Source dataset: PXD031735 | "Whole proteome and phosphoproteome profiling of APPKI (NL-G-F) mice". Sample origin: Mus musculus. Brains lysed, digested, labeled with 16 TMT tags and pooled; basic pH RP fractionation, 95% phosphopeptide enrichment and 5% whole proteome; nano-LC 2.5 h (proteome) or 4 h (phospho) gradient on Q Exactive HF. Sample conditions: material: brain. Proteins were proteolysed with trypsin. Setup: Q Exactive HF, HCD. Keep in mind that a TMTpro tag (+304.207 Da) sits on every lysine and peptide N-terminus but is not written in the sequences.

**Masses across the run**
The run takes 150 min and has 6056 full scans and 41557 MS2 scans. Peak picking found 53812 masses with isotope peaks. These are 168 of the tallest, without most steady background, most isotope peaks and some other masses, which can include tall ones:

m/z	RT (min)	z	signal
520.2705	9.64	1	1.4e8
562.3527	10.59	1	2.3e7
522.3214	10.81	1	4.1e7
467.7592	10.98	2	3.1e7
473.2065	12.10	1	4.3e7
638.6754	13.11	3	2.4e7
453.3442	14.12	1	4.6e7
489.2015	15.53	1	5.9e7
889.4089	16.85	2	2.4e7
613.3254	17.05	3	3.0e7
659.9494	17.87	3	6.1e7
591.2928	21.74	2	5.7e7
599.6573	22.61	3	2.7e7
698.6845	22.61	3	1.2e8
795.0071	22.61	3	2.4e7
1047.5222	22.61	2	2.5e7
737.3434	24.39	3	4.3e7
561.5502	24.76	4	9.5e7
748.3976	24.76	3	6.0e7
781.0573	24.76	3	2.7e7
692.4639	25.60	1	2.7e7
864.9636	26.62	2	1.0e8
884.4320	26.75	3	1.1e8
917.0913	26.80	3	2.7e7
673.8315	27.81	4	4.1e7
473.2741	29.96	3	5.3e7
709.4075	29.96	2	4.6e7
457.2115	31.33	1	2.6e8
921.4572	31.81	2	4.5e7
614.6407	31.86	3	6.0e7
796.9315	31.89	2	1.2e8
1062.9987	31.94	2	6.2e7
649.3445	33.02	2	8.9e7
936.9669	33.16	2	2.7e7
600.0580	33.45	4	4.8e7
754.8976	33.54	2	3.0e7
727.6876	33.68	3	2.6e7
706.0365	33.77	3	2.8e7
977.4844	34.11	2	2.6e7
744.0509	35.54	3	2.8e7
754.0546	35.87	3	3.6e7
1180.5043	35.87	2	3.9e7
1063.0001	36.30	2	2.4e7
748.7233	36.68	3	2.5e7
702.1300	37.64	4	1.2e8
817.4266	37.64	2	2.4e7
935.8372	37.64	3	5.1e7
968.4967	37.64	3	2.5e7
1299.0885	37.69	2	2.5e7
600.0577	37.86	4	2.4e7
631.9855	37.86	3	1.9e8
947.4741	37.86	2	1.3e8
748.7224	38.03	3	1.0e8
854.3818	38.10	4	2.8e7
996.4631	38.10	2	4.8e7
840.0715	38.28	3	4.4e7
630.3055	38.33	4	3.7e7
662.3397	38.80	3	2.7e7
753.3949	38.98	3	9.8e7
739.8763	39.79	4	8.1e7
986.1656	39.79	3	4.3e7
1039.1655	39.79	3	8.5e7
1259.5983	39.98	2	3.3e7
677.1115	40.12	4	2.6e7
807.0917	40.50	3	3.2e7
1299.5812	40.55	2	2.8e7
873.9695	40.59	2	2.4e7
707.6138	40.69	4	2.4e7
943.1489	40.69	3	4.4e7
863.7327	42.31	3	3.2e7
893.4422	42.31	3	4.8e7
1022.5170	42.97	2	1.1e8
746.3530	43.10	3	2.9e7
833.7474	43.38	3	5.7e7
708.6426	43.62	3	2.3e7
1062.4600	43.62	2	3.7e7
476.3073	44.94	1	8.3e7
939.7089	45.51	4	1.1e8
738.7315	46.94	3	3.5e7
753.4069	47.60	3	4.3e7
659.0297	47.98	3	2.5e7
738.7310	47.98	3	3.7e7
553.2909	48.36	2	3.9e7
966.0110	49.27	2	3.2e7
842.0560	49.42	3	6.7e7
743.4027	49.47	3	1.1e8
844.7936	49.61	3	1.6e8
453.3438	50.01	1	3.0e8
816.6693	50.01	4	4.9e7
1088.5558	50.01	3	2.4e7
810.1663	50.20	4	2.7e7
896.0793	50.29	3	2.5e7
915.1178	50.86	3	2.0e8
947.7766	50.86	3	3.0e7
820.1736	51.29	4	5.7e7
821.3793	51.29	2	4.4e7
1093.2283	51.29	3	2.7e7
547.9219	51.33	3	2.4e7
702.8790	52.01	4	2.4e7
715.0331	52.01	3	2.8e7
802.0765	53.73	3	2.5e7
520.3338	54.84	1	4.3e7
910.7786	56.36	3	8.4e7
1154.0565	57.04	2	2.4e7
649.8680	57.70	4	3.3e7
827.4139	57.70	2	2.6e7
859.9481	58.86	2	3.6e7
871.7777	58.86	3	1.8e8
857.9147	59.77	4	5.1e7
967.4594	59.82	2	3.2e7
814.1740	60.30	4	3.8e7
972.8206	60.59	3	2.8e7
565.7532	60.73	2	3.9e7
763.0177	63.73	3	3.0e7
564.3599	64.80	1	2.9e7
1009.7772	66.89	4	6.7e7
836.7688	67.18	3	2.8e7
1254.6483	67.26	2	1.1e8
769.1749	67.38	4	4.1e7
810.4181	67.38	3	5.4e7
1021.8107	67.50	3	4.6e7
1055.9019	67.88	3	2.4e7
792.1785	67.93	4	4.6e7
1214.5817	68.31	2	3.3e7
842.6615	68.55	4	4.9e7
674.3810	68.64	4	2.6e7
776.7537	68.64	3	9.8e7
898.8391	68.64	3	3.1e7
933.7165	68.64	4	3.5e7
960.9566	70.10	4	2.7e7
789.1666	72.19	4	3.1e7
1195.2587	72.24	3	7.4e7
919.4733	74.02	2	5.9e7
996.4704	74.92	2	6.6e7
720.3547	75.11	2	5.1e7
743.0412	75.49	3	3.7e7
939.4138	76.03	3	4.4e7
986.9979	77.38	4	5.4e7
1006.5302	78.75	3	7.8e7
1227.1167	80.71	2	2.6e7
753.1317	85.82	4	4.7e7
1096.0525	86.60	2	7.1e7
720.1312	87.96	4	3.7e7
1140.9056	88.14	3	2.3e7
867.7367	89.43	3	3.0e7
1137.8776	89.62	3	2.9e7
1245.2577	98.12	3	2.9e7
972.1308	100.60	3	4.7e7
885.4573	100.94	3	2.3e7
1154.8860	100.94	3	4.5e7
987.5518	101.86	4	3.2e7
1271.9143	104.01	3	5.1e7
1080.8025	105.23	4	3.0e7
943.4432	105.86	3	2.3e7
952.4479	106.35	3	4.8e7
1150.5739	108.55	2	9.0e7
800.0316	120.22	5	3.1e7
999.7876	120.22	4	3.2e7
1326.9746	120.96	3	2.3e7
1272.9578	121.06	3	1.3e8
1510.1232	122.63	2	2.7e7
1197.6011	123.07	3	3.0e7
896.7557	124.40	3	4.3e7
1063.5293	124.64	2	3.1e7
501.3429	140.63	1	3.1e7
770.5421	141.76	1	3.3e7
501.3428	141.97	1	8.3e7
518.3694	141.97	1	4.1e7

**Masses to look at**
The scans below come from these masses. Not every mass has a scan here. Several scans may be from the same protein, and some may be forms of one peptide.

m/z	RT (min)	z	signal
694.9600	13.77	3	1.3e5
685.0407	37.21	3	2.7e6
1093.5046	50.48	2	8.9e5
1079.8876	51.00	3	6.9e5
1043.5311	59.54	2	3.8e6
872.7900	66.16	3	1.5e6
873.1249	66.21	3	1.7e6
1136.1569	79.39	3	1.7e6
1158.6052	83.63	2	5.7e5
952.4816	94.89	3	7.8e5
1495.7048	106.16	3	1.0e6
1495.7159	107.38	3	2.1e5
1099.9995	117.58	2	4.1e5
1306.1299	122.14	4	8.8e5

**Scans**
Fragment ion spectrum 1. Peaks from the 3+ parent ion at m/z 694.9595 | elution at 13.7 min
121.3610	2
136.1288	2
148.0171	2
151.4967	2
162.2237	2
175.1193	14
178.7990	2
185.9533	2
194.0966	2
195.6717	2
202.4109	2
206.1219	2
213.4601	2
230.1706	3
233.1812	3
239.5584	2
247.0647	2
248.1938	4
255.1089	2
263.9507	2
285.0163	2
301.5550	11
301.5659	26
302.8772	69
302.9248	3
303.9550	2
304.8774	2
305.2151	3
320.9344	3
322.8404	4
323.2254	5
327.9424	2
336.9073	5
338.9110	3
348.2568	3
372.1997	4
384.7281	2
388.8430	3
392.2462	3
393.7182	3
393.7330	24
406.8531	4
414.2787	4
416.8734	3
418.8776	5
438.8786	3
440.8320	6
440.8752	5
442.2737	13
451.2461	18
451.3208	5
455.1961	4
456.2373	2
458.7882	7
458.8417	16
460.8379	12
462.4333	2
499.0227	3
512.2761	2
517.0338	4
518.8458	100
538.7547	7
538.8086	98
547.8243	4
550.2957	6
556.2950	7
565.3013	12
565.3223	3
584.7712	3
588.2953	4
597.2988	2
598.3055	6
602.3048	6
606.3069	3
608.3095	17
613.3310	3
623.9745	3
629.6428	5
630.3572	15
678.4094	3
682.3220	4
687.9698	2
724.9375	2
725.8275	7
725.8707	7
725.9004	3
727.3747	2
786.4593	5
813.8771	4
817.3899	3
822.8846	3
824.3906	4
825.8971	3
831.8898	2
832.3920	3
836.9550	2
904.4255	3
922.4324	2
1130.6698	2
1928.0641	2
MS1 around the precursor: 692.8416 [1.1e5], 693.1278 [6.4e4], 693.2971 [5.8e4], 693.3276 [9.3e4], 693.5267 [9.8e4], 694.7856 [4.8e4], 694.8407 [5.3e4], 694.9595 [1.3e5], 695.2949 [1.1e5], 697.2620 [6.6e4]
Identified fragments:
175.1193 → y1+ +R
630.3572 → y6+
786.4593 → y7+ +R
393.7330 → y7++
451.2461 → y8++ +D
442.2737 → b1+ +H
613.3310 → y6-NH3+
384.7281 → y7-H2O++
414.2787 → a1+
305.2151 → whole tag
Hits:
- HSS[+79.9663]GS[+79.9663]M[+15.9949]DDRPSISAR (35%)
- HS[+79.9663]S[+79.9663]GSM[+15.9949]DDRPSISAR (30%)
- HS[+79.9663]SGS[+79.9663]M[+15.9949]DDRPSISAR (25%)
The doubt is over which residue is modified.
From: Small G protein signaling modulator 1 (Sgsm1, Q8BPQ7)

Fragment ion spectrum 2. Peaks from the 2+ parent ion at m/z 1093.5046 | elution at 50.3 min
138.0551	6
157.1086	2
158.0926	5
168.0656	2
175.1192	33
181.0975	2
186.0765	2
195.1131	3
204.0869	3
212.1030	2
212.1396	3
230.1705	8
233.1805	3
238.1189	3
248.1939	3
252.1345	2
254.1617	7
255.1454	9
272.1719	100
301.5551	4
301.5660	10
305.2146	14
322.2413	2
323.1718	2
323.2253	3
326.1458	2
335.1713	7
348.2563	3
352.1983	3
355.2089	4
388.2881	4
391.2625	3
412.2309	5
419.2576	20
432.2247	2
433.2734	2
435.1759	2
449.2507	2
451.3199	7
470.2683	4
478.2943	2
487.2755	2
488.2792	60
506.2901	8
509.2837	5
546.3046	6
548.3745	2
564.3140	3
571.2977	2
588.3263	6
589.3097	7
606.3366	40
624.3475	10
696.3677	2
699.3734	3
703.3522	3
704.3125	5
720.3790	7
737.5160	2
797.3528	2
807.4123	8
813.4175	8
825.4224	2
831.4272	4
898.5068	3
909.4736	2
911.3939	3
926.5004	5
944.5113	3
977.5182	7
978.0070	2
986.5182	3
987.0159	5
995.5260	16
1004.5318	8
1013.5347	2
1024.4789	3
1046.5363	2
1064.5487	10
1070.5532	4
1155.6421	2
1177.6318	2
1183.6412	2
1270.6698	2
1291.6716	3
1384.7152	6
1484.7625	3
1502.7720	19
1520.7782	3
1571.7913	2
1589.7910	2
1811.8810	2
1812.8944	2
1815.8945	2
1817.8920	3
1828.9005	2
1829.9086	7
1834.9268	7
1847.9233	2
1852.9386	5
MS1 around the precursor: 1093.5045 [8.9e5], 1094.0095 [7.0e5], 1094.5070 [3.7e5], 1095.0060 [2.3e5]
Identified fragments:
175.1192 → y1+ +R
272.1719 → y2+ +P
704.3125 → y6+
419.2576 → b1+ +N
797.3528 → b4+ +S[+79.9663]PN
911.3939 → b5+ +N
1024.4789 → b6+ +I
157.1086 → y1-H2O+
158.0926 → y1-NH3+
254.1617 → y2-H2O+
255.1454 → y2-NH3+
355.2089 → y3-H3PO4+
435.1759 → y3-H2O+
412.2309 → y4-H3PO4+
509.2837 → y5-H3PO4+
606.3366 → y6-H3PO4+
720.3790 → y7-H3PO4+
807.4123 → y8-H3PO4+
977.5182 → y10-H3PO4+
1064.5487 → y11-H3PO4+
1177.6318 → y12-H3PO4+
1291.6716 → y13-H3PO4+
1502.7720 → y15-H3PO4+
488.2792 → b2-H3PO4+
699.3734 → b4-H3PO4+
813.4175 → b5-H3PO4+
926.5004 → b6-H3PO4+
1013.5347 → b7-H3PO4+
1070.5532 → b8-H3PO4+
1183.6412 → b9-H3PO4+
1270.6698 → b10-H3PO4+
1384.7152 → b11-H3PO4+
391.2625 → a1+
195.1131 → internal-PP
212.1030 → internal-PN
252.1345 → internal-PPG
326.1458 → internal-PNN
305.2146 → whole tag
Hits:
- NS[+79.9663]PNNISGISNPPGT[+79.9663]PR (99%)
From: Single-stranded DNA-binding protein 3 (Ssbp3, Q9D032)

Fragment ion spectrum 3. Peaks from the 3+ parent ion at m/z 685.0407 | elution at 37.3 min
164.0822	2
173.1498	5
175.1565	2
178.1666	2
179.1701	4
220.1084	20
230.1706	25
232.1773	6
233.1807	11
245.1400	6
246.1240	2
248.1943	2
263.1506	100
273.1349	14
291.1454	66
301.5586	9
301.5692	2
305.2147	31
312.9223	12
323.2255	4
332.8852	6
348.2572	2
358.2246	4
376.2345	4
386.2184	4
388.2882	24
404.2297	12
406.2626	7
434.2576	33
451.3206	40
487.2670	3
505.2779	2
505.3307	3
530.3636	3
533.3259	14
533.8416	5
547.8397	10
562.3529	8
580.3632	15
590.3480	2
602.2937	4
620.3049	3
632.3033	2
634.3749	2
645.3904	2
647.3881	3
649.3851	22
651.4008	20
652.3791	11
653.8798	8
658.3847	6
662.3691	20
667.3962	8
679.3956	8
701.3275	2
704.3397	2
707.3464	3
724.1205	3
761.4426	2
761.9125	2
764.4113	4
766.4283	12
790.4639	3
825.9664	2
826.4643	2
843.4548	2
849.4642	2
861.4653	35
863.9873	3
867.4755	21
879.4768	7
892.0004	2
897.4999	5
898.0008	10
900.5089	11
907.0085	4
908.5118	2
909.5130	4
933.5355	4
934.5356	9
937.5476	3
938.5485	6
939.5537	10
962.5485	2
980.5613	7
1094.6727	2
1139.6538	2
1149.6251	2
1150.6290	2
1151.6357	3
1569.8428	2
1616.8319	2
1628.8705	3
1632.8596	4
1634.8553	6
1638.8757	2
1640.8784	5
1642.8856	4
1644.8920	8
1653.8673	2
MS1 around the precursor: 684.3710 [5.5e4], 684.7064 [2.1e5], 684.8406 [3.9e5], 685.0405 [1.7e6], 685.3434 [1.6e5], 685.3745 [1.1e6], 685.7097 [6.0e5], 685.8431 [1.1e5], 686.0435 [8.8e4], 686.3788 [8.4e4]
Identified fragments:
451.3206 → y1+ +K
580.3632 → y2+ +E
434.2576 → b1+ +E
533.3259 → b2+ +V
662.3691 → b3+ +E
1094.6727 → b4+ +K
547.8397 → b4++
653.8798 → b6++ +PD
562.3529 → y2-H2O+
649.3851 → y3-H3PO4+
764.4113 → y4-H3PO4+
861.4653 → y5-H3PO4+
647.3881 → y6-H3PO4++
761.4426 → y8-H3PO4++
406.2626 → a1+
505.3307 → a2+
634.3749 → a3+
652.3791 → prec-H3PO4+++
645.3904 → internal-KPD
305.2147 → whole tag
Hits:
- EVEKPDS[+79.9663]EK (99%)
From: Adenomatous polyposis coli protein (Apc, Q61315)

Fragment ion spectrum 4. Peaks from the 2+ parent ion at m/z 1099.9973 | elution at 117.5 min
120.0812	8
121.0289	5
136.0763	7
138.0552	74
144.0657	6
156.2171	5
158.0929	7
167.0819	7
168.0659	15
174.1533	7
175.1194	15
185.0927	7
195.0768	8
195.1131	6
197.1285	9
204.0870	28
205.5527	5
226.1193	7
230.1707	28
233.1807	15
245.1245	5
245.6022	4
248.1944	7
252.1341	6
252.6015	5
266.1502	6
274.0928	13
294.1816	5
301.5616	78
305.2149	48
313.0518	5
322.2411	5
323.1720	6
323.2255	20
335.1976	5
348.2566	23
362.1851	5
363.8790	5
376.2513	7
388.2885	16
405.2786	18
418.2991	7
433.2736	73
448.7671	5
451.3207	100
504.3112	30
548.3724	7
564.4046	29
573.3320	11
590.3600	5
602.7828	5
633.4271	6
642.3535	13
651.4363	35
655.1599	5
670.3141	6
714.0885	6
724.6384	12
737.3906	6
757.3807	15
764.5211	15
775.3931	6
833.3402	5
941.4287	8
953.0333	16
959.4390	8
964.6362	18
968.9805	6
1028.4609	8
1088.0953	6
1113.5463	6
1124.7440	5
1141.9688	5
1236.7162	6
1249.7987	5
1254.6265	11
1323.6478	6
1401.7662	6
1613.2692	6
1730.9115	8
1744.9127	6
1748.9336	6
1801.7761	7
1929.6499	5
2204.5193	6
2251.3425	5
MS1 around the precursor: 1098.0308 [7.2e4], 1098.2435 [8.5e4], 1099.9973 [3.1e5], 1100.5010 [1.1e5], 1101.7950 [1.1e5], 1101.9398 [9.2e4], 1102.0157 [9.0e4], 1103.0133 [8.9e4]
Identified fragments:
451.3207 → y1+ +K
564.4046 → y2+ +L
651.4363 → y3+ +S
764.5211 → y4+ +L
964.6362 → y6+ +SI
433.2736 → b1+ +Q
504.3112 → b2+ +A
633.4271 → y3-H2O+
573.3320 → b3-H3PO4+
405.2786 → a1+
305.2149 → whole tag
Hits:
- QAS[+79.9663]S[+79.9663]DS[+79.9663]DSILSLK (85%)
- QAS[+79.9663]SDS[+79.9663]DS[+79.9663]ILSLK (5%)
The doubt is over which residue is modified.
From: Adenomatous polyposis coli protein (Apc, Q61315)

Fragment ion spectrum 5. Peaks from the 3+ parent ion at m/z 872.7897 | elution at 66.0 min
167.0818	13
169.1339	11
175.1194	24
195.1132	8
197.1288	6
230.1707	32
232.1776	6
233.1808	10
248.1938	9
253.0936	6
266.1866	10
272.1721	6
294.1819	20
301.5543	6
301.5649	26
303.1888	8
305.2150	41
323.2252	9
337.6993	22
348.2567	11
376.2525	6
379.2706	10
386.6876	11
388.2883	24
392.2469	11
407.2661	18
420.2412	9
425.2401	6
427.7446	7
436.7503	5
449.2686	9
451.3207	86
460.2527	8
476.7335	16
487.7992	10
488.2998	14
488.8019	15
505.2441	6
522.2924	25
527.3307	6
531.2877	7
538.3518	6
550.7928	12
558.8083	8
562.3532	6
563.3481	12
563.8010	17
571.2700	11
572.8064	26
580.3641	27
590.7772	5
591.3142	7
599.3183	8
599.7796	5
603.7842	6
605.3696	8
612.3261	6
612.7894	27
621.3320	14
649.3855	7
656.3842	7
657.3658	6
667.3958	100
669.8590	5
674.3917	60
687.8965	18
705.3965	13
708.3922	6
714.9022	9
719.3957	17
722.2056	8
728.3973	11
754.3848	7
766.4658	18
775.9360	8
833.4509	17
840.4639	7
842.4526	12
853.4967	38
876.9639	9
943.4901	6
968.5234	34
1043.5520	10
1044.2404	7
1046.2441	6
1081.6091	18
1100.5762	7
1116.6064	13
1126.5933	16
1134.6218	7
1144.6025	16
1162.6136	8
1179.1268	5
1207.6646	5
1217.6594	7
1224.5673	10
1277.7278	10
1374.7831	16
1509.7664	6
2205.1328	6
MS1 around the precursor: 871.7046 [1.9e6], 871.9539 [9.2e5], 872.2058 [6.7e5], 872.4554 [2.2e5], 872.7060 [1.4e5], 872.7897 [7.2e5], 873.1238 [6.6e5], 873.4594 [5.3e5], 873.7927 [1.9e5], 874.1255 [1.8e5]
Identified fragments:
451.3207 → y1+ +K
580.3641 → y2+ +E
667.3958 → y3+ +S
766.4658 → y4+ +V
853.4967 → y5+ +S
968.5234 → y6+ +D
1081.6091 → y7+ +I
1277.7278 → y9+ +PV
1374.7831 → y10+ +P
687.8965 → y10++
392.2469 → b1+ +S
449.2686 → b2+ +G
605.3696 → b3+ +R
303.1888 → b3++
386.6876 → b4++ +S[+79.9663]
571.2700 → b8++
562.3532 → y2-H2O+
649.3855 → y3-H2O+
294.1819 → b3-H2O++
674.3917 → b4-H3PO4+
337.6993 → b4-H3PO4++
436.7503 → b6-H3PO4++
476.7335 → b6-H2O++
505.2441 → b7-H2O++
1043.5520 → b8-H3PO4+
1144.6025 → b9-H3PO4+
1224.5673 → b9-H2O+
572.8064 → b9-H3PO4++
612.7894 → b9-H2O++
621.3320 → b10-H3PO4++
669.8590 → b11-H3PO4++
719.3957 → b12-H3PO4++
775.9360 → b13-H3PO4++
833.4509 → b14-H3PO4++
876.9639 → b15-H3PO4++
169.1339 → internal-PV-CO
195.1132 → internal-PP
197.1288 → internal-PV
407.2661 → internal-PPVI
425.2401 → internal-PVID
522.2924 → internal-PPVID
305.2150 → whole tag
Hits:
- SGRS[+79.9663]PTGNTPPVIDSVSEK (99%)
From: Adenomatous polyposis coli protein (Apc, Q61315)

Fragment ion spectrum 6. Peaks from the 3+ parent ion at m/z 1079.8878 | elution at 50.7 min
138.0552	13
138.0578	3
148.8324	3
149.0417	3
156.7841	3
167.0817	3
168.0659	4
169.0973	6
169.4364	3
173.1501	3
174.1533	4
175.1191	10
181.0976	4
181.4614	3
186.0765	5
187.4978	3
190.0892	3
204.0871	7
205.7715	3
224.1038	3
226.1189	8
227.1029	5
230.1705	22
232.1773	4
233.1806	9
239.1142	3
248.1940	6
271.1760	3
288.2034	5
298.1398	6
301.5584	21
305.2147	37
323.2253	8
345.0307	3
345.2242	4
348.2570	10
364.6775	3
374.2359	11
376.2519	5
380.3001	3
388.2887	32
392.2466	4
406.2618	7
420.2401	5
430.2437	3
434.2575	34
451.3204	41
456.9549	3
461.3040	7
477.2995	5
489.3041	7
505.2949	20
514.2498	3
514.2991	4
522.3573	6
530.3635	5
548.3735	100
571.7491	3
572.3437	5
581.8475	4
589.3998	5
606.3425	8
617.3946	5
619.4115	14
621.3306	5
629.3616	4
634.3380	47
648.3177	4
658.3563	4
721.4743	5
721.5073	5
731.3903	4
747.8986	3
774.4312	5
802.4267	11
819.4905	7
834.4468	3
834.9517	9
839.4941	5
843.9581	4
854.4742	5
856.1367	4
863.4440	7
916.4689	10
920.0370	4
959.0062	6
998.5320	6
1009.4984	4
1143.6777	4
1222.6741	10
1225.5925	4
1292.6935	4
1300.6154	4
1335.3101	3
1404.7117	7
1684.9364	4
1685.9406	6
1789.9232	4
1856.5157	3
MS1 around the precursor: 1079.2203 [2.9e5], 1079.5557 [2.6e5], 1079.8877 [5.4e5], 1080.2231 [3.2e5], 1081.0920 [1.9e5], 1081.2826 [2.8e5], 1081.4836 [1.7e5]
Identified fragments:
451.3204 → y1+ +K
548.3735 → y2+ +P
619.4115 → y3+ +A
839.4941 → y5+ +GY
1222.6741 → y9+
920.0370 → y12++ +PSK
434.2575 → b1+ +E
505.2949 → b2+ +A
634.3380 → b3+ +E
731.3903 → b4+ +P
802.4267 → b5+ +A
916.4689 → b6+ +N
530.3635 → y2-H2O+
1300.6154 → b19-NH3++
406.2618 → a1+
477.2995 → a2+
606.3425 → a3+
774.4312 → a5+
169.0973 → internal-PA
226.1189 → internal-PQ
227.1029 → internal-EP
298.1398 → internal-AEP
617.3946 → internal-PSK
305.2147 → whole tag
Hits:
- EAEPANS[+79.9663]QGEPSKPQASGYAPK selected as M+2 (45%)
- EAEPANS[+79.9663]Q[+0.9840]GEPSKPQASGYAPK selected as M+1 (45%)
Deamidation and a 13C precursor both add about 1 Da.
From: Adenomatous polyposis coli protein (Apc, Q61315)

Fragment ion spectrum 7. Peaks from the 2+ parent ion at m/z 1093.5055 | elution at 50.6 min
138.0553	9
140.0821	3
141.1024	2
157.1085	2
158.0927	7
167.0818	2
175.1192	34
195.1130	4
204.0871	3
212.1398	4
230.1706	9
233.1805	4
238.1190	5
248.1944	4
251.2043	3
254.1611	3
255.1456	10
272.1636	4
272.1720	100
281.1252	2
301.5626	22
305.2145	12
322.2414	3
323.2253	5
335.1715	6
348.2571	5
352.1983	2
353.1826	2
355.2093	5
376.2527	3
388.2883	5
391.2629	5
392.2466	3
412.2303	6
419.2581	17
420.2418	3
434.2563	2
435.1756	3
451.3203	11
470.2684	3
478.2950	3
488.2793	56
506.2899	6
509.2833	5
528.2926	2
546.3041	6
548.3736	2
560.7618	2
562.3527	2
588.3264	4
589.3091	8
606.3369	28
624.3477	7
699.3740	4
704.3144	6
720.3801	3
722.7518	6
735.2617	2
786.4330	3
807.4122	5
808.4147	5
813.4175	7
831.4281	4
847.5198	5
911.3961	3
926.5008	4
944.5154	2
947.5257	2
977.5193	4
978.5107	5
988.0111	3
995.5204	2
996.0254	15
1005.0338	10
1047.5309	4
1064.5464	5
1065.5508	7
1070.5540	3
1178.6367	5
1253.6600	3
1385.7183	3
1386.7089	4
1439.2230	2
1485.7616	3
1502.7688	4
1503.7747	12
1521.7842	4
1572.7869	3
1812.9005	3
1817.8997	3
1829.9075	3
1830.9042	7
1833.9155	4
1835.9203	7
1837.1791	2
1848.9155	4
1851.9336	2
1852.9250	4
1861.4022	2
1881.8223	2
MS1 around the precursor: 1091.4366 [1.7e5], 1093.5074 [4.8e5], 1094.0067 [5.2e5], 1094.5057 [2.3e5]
The same precursor as scan 2 and at about the same time. Shared peaks include that scan's b1+, b5+, y1+, y2+ and y6+.
Identified fragments:
175.1192 → y1+ +R
272.1720 → y2+ +P
704.3144 → y6+
419.2581 → b1+ +N
911.3961 → b5+
157.1085 → y1-H2O+
158.0927 → y1-NH3+
254.1611 → y2-H2O+
255.1456 → y2-NH3+
355.2093 → y3-H3PO4+
435.1756 → y3-H2O+
412.2303 → y4-H3PO4+
509.2833 → y5-H3PO4+
606.3369 → y6-H3PO4+
720.3801 → y7-H3PO4+
807.4122 → y8-H3PO4+
977.5193 → y10-H3PO4+
1064.5464 → y11-H3PO4+
1502.7688 → y15-H3PO4+
488.2793 → b2-H3PO4+
699.3740 → b4-H3PO4+
813.4175 → b5-H3PO4+
926.5008 → b6-H3PO4+
1070.5540 → b8-H3PO4+
391.2629 → a1+
195.1130 → internal-PP
305.2145 → whole tag
808.4147 → y8-H3PO4+ 13C
Hits:
- NS[+79.9663]PNNISGISNPPGT[+79.9663]PR (99%)
From: Single-stranded DNA-binding protein 3 (Ssbp3, Q9D032)

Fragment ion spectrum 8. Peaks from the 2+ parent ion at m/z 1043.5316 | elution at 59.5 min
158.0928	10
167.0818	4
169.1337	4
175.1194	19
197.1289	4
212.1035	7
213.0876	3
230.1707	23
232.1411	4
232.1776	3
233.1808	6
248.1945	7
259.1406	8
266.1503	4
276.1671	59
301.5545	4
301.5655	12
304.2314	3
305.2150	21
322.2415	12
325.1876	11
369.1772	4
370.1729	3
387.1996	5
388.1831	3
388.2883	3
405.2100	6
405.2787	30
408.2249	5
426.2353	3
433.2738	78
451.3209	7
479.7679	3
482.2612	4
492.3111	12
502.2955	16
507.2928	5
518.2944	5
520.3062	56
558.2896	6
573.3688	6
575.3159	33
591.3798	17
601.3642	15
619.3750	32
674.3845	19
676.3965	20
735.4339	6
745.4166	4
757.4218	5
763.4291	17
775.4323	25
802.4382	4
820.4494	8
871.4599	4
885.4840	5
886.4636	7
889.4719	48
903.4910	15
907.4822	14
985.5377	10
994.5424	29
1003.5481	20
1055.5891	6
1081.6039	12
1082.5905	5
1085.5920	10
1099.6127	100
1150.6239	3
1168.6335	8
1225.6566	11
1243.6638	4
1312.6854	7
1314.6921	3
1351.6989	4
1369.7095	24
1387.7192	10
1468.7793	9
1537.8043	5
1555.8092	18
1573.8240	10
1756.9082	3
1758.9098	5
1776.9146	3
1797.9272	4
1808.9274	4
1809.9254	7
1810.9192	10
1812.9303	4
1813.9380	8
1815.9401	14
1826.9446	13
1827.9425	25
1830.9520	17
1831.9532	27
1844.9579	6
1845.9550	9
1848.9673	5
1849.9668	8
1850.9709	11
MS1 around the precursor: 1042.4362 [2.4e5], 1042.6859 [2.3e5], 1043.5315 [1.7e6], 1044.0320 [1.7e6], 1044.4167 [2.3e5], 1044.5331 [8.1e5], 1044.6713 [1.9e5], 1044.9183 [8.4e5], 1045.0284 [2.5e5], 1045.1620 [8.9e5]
Identified fragments:
175.1194 → y1+ +R
276.1671 → y2+ +T
405.2100 → y3+ +E
518.2944 → y4+ +L
575.3159 → y5+ +G
674.3845 → y6+ +V
775.4323 → y7+ +T
903.4910 → y8+ +Q
1099.6127 → y10+ +PV
433.2738 → b1+ +Q
520.3062 → b2+ +S
619.3750 → b3+ +V
676.3965 → b4+ +G
763.4291 → b5+ +S
820.4494 → b6+ +G
158.0928 → y1-NH3+
259.1406 → y2-NH3+
387.1996 → y3-H2O+
388.1831 → y3-NH3+
558.2896 → y5-NH3+
757.4218 → y7-H2O+
885.4840 → y8-H2O+
886.4636 → y8-NH3+
985.5377 → y9-NH3+
1081.6039 → y10-H2O+
1082.5905 → y10-NH3+
1168.6335 → y11-H3PO4+
1225.6566 → y12-H3PO4+
1312.6854 → y13-H3PO4+
1369.7095 → y14-H3PO4+
1468.7793 → y15-H3PO4+
1555.8092 → y16-H3PO4+
502.2955 → b2-H2O+
601.3642 → b3-H2O+
745.4166 → b5-H2O+
802.4382 → b6-H2O+
889.4719 → b7-H3PO4+
1085.5920 → b9-H3PO4+
1314.6921 → b11-H3PO4+
405.2787 → a1+
492.3111 → a2+
591.3798 → a3+
735.4339 → a5+
994.5424 → prec-H3PO4++
169.1337 → internal-PV-CO
197.1289 → internal-PV
325.1876 → internal-PVQ
426.2353 → internal-PVQT
305.2150 → whole tag
Hits:
- QSVGSGS[+79.9663]PVQTVGLETR (99%)
From: Adenomatous polyposis coli protein (Apc, Q61315)

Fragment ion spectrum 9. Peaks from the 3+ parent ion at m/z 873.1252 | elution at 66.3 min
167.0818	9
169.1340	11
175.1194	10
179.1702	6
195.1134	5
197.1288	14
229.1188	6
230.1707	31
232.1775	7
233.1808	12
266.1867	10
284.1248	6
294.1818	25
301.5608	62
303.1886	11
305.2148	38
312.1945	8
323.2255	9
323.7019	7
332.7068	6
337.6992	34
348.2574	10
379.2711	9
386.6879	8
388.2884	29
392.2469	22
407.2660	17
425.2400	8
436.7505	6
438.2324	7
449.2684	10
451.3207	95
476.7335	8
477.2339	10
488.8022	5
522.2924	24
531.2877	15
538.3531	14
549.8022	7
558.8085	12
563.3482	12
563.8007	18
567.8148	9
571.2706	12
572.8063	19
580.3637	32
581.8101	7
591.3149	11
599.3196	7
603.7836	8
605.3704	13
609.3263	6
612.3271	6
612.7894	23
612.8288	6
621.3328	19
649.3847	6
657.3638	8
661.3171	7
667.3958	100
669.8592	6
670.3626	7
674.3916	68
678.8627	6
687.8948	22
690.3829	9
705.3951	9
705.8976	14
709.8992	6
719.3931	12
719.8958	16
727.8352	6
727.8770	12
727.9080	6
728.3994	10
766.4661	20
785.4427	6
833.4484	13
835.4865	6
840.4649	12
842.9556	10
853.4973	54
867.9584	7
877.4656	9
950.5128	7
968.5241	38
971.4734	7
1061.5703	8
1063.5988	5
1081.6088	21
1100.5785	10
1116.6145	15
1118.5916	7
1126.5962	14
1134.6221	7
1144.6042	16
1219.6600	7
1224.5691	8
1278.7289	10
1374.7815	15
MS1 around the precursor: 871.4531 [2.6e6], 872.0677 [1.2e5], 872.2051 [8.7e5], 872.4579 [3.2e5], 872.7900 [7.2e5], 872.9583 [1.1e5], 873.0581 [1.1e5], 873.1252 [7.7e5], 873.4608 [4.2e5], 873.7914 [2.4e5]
Identified fragments:
451.3207 → y1+ +K
580.3637 → y2+ +E
667.3958 → y3+ +S
766.4661 → y4+ +V
853.4973 → y5+ +S
968.5241 → y6+ +D
1081.6088 → y7+ +I
1374.7815 → y10+ +PPV
687.8948 → y10++
392.2469 → b1+ +S
449.2684 → b2+ +G
605.3704 → b3+ +R
303.1886 → b3++
386.6879 → b4++ +S[+79.9663]
571.2706 → b8++
649.3847 → y3-H2O+
835.4865 → y5-H2O+
950.5128 → y6-H2O+
1063.5988 → y7-H2O+
294.1818 → b3-H2O++
674.3916 → b4-H3PO4+
337.6992 → b4-H3PO4++
436.7505 → b6-H3PO4++
476.7335 → b6-H2O++
1144.6042 → b9-H3PO4+
1224.5691 → b9-H2O+
572.8063 → b9-H3PO4++
612.7894 → b9-H2O++
621.3328 → b10-H3PO4++
661.3171 → b10-H2O++
669.8592 → b11-H3PO4++
719.3931 → b12-H3PO4++
833.4484 → b14-H3PO4++
169.1340 → internal-PV-CO
195.1134 → internal-PP
197.1288 → internal-PV
229.1188 → internal-ID
407.2660 → internal-PPVI
425.2400 → internal-PVID
522.2924 → internal-PPVID
609.3263 → internal-PPVIDS
305.2148 → whole tag
477.2339 → b6-H2O++ 13C
670.3626 → b11-H3PO4++ 13C
719.8958 → b12-H3PO4++ 13C
Hits:
- SGRS[+79.9663]PTGNTPPVIDSVSEK selected as M+1 (99%)
From: Adenomatous polyposis coli protein (Apc, Q61315)

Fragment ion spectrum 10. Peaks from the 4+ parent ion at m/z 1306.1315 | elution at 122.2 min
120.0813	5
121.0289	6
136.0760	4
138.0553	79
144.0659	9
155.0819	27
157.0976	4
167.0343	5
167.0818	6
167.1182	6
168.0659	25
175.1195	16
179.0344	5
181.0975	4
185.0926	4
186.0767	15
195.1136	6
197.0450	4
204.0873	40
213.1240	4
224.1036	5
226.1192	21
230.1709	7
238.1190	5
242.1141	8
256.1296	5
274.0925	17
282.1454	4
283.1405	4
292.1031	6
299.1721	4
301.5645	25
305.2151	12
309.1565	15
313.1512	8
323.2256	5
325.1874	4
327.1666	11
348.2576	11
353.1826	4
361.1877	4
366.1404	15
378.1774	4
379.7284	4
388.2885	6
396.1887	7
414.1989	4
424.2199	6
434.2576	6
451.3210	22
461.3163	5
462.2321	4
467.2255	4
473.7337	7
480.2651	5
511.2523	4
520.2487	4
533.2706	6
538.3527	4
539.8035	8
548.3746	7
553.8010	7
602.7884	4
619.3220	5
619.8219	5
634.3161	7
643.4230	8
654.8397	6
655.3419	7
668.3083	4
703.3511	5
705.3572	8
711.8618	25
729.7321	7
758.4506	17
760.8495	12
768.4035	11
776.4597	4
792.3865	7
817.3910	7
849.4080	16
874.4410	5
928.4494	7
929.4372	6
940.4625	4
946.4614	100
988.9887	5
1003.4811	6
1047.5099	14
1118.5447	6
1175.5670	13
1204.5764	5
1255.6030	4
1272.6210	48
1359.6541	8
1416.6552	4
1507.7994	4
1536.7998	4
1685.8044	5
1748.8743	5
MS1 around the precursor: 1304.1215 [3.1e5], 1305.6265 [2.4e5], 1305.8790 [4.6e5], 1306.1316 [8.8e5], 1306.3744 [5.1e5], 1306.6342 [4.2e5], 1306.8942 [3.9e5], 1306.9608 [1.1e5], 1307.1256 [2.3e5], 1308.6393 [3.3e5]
Identified fragments: no assignments
Hits: unidentified

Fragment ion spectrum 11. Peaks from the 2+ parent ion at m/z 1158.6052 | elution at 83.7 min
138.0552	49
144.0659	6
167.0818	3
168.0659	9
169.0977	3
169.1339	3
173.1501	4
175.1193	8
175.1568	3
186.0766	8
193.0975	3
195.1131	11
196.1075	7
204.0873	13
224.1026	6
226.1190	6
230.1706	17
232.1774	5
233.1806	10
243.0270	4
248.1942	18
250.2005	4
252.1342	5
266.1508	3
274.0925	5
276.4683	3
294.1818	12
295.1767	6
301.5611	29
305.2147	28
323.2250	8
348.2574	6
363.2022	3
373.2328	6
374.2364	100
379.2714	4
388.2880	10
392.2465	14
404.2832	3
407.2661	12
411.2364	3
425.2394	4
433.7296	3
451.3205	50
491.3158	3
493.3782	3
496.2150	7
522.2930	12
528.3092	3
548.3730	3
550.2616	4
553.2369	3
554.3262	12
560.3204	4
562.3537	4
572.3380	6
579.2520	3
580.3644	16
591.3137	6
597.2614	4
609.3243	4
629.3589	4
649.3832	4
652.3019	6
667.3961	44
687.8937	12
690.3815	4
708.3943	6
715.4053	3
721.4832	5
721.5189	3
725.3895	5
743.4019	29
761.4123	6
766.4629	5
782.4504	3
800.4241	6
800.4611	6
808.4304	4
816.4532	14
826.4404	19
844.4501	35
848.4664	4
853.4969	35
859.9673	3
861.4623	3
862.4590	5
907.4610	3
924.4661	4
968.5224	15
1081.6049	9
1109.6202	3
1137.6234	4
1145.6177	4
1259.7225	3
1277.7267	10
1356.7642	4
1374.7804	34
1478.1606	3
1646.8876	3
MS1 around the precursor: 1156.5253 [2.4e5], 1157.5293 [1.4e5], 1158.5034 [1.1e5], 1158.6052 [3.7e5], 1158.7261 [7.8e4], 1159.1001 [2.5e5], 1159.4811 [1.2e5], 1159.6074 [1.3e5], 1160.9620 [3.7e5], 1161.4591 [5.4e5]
Compared with scan 5, the neutral mass is about 300.15 Da lighter. The peaks in common include scan 5's y3+, y4+, y5+, y6+, y7+, y9+, y10+ and y10++.
Identified fragments:
451.3205 → y1+ +K
580.3644 → y2+ +E
667.3961 → y3+ +S
766.4629 → y4+ +V
853.4969 → y5+ +S
968.5224 → y6+ +D
1081.6049 → y7+ +I
1277.7267 → y9+ +PV
1374.7804 → y10+ +P
687.8937 → y10++
1646.8876 → y13+ +GNT
562.3537 → y2-H2O+
649.3832 → y3-H2O+
1259.7225 → y9-H2O+
1356.7642 → y10-H2O+
572.3380 → b3-H3PO4+
652.3019 → b3-H2O+
629.3589 → b4-H3PO4+
743.4019 → b5-H3PO4+
844.4501 → b6-H3PO4+
1137.6234 → b9-H3PO4+
1109.6202 → prec-H3PO4++
294.1818 → internal-PPV
407.2661 → internal-PPVI
425.2394 → internal-PVID
522.2930 → internal-PPVID
609.3243 → internal-PPVIDS
305.2147 → whole tag
Hits:
- S[+79.9663]PTGNTPPVIDSVSEK (70%)
- SPTGNT[+79.9663]PPVIDSVSEK (20%)
- SPT[+79.9663]GNTPPVIDSVSEK (5%)
The doubt is over which residue is modified.
From: Adenomatous polyposis coli protein (Apc, Q61315)

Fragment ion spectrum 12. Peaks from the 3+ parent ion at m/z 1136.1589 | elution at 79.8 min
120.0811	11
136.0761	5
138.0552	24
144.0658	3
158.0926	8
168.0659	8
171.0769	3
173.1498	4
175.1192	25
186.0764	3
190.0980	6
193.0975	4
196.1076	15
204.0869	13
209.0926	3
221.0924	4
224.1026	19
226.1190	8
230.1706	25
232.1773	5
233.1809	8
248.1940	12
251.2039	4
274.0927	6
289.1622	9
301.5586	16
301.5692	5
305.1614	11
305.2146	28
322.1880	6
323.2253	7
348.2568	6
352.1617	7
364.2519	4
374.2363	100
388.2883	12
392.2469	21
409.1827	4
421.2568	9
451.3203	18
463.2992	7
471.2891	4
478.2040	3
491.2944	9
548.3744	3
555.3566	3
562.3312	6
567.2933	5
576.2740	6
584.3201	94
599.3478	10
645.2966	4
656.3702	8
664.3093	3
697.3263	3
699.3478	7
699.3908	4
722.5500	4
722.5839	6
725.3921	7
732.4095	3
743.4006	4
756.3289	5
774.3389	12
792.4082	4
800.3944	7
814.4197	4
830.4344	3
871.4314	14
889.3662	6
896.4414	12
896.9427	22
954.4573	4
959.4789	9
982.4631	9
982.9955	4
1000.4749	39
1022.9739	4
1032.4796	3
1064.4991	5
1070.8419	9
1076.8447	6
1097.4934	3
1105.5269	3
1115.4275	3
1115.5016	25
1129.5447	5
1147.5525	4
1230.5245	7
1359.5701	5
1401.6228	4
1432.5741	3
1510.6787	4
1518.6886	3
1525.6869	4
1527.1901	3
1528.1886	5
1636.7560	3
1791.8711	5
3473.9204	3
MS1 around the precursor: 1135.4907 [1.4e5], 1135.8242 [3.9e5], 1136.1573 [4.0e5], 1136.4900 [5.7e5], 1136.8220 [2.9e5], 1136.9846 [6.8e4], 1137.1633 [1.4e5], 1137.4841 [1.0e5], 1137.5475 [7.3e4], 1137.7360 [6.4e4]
Identified fragments:
175.1192 → y1+ +R
322.1880 → y2+ +F
421.2568 → y3+ +V
584.3201 → y4+ +Y
699.3478 → y5+ +D
800.3944 → y6+ +T
871.4314 → y7+ +A
1000.4749 → y8+ +E
1115.5016 → y9+ +D
1230.5245 → y10+ +D
1359.5701 → y11+ +E
1791.8711 → y12+ +K
896.4414 → y12++
697.3263 → b3+ +S[+79.9663]PQ
158.0926 → y1-NH3+
305.1614 → y2-NH3+
567.2933 → y4-NH3+
982.4631 → y8-H2O+
1097.4934 → y9-H2O+
471.2891 → b2-H3PO4+
599.3478 → b3-H3PO4+
656.3702 → b4-H3PO4+
743.4006 → b5-H3PO4+
830.4344 → b6-H3PO4+
959.4789 → b7-H3PO4+
1147.5525 → b9-H3PO4+
792.4082 → internal-DKED
120.0811 → imm(F)
136.0761 → imm(Y)
305.2146 → whole tag
896.9427 → y12++ 13C
Hits:
- S[+79.9663]PQGSSESTS[+79.9663]SDKEDDEATDYVFR selected as M+1 (45%)
- S[+79.9663]PQGSSESTSS[+79.9663]DKEDDEATDYVFR selected as M+1 (40%)
- S[+79.9663]PQGSSES[+79.9663]TSSDKEDDEATDYVFR selected as M+1 (5%)
- S[+79.9663]PQGSSEST[+79.9663]SSDKEDDEATDYVFR selected as M+1 (5%)
The doubt is over which residue is modified.
From: Small G protein signaling modulator 1 (Sgsm1, Q8BPQ7)

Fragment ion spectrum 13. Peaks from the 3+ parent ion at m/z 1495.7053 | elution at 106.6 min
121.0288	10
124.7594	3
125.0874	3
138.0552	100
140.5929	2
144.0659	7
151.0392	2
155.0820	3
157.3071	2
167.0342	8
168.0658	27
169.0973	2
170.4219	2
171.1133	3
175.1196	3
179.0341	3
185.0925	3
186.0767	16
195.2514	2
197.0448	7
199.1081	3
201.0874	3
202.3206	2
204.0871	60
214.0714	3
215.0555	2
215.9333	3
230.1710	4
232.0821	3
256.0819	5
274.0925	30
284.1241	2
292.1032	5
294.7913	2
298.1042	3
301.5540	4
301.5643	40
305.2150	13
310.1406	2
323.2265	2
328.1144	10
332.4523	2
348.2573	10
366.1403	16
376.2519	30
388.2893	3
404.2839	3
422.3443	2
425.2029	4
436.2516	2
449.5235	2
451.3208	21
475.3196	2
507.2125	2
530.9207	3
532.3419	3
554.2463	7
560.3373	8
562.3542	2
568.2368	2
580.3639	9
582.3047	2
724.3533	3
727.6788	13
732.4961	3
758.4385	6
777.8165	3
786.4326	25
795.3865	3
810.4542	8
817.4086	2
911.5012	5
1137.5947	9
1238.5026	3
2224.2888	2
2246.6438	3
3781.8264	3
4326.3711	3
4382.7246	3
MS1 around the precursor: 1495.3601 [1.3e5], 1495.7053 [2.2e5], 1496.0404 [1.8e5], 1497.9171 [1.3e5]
Identified fragments:
451.3208 → y1+ +K
580.3639 → y2+ +E
810.4542 → y4+ +TE
911.5012 → y5+ +T
1137.5947 → y7+ +PE
376.2519 → b1+ +A
560.3373 → b3+ +PS
786.4326 → b5+ +PE
562.3542 → y2-H2O+
348.2573 → a1+
532.3419 → a3+
758.4385 → a5+
328.1144 → internal-PDD
425.2029 → internal-EPPT
554.2463 → internal-PPTEE
305.2150 → whole tag
Hits:
- APSPEPPTEEVAAETNSTPDDLEAQDALS[+79.9663]PETTEEK selected as M+1 (70%)
- APSPEPPTEEVAAETNST[+79.9663]PDDLEAQDALSPETTEEK selected as M+1 (10%)
The doubt is over which residue is modified.
From: NCK-interacting protein with SH3 domain (Nckipsd, Q9ESJ4), if the peptide is right

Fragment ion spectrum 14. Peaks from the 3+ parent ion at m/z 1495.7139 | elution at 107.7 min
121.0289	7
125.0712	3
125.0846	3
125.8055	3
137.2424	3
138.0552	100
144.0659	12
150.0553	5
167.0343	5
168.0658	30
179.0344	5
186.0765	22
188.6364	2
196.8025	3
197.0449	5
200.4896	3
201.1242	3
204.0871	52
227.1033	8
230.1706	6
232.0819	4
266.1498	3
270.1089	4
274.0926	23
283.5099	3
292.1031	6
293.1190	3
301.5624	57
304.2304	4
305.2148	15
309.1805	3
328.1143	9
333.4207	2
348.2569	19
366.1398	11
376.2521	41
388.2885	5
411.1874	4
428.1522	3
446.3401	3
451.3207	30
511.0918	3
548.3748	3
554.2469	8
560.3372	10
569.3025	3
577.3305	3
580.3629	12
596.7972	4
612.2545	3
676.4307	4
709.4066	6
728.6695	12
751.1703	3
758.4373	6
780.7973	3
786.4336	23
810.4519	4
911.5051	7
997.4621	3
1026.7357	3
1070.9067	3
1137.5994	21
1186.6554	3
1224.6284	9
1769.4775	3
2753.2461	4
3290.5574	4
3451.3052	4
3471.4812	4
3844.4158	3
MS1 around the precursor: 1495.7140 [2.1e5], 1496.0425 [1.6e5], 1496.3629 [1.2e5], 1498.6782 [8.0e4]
Identified fragments:
451.3207 → y1+ +K
580.3629 → y2+ +E
709.4066 → y3+ +E
810.4519 → y4+ +T
911.5051 → y5+ +T
1137.5994 → y7+ +PE
569.3025 → y7++
1224.6284 → y8+ +S
376.2521 → b1+ +A
560.3372 → b3+ +PS
786.4336 → b5+ +PE
348.2569 → a1+
758.4373 → a5+
328.1143 → internal-PDD
411.1874 → internal-PSPE
554.2469 → internal-PPTEE
305.2148 → whole tag
Hits:
- APSPEPPTEEVAAETNST[+79.9663]PDDLEAQDALSPETTEEK selected as M+1 (50%)
- APSPEPPTEEVAAETNS[+79.9663]TPDDLEAQDALSPETTEEK selected as M+1 (20%)
- APSPEPPTEEVAAET[+79.9663]NSTPDDLEAQDALSPETTEEK selected as M+1 (10%)
- APSPEPPT[+79.9663]EEVAAETNSTPDDLEAQDALSPETTEEK selected as M+1 (5%)
The doubt is over which residue is modified.
From: NCK-interacting protein with SH3 domain (Nckipsd, Q9ESJ4)

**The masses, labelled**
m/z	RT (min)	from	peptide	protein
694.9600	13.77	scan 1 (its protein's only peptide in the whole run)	HSS[+79.9663]GS[+79.9663]M[+15.9949]DDRPSISAR (site uncertain)	Sgsm1 (rests on one peptide)
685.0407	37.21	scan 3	EVEKPDS[+79.9663]EK	Apc
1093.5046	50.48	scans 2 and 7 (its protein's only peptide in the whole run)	NS[+79.9663]PNNISGISNPPGT[+79.9663]PR	Ssbp3 (rests on one peptide)
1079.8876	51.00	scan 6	EAEPANS[+79.9663]QGEPSKPQASGYAPK selected as M+2 (uncertain)	Apc
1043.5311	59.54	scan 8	QSVGSGS[+79.9663]PVQTVGLETR	Apc
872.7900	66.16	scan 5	SGRS[+79.9663]PTGNTPPVIDSVSEK	Apc
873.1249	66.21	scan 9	SGRS[+79.9663]PTGNTPPVIDSVSEK selected as M+1	Apc
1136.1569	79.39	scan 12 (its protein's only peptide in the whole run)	S[+79.9663]PQGSSESTS[+79.9663]SDKEDDEATDYVFR selected as M+1 (site uncertain)	Sgsm1 (rests on one peptide)
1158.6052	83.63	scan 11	S[+79.9663]PTGNTPPVIDSVSEK (site uncertain)	Apc
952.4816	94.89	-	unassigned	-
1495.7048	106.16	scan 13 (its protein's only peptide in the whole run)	APSPEPPTEEVAAETNSTPDDLEAQDALS[+79.9663]PETTEEK selected as M+1 (uncertain)	Nckipsd, if the peptide is right (rests on one peptide)
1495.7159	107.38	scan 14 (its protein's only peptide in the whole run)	APSPEPPTEEVAAETNST[+79.9663]PDDLEAQDALSPETTEEK selected as M+1 (site uncertain)	Nckipsd (rests on one peptide)
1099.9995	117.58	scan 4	QAS[+79.9663]S[+79.9663]DS[+79.9663]DSILSLK (site uncertain)	Apc
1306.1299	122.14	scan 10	unassigned	-

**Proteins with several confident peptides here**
- Scans 1 and 12: 2 peptides of Small G protein signaling modulator 1 (Sgsm1, Q8BPQ7). These scans cover residues 228-242 and 397-420 of its 1093 residues.
- Scans 3, 4, 5, 6, 8, 9 and 11: 6 peptides of Adenomatous polyposis coli protein (Apc, Q61315). These scans cover residues 1551-1559, 1988-2009, 2127-2139, 2671-2689 and 2707-2723 of its 2845 residues.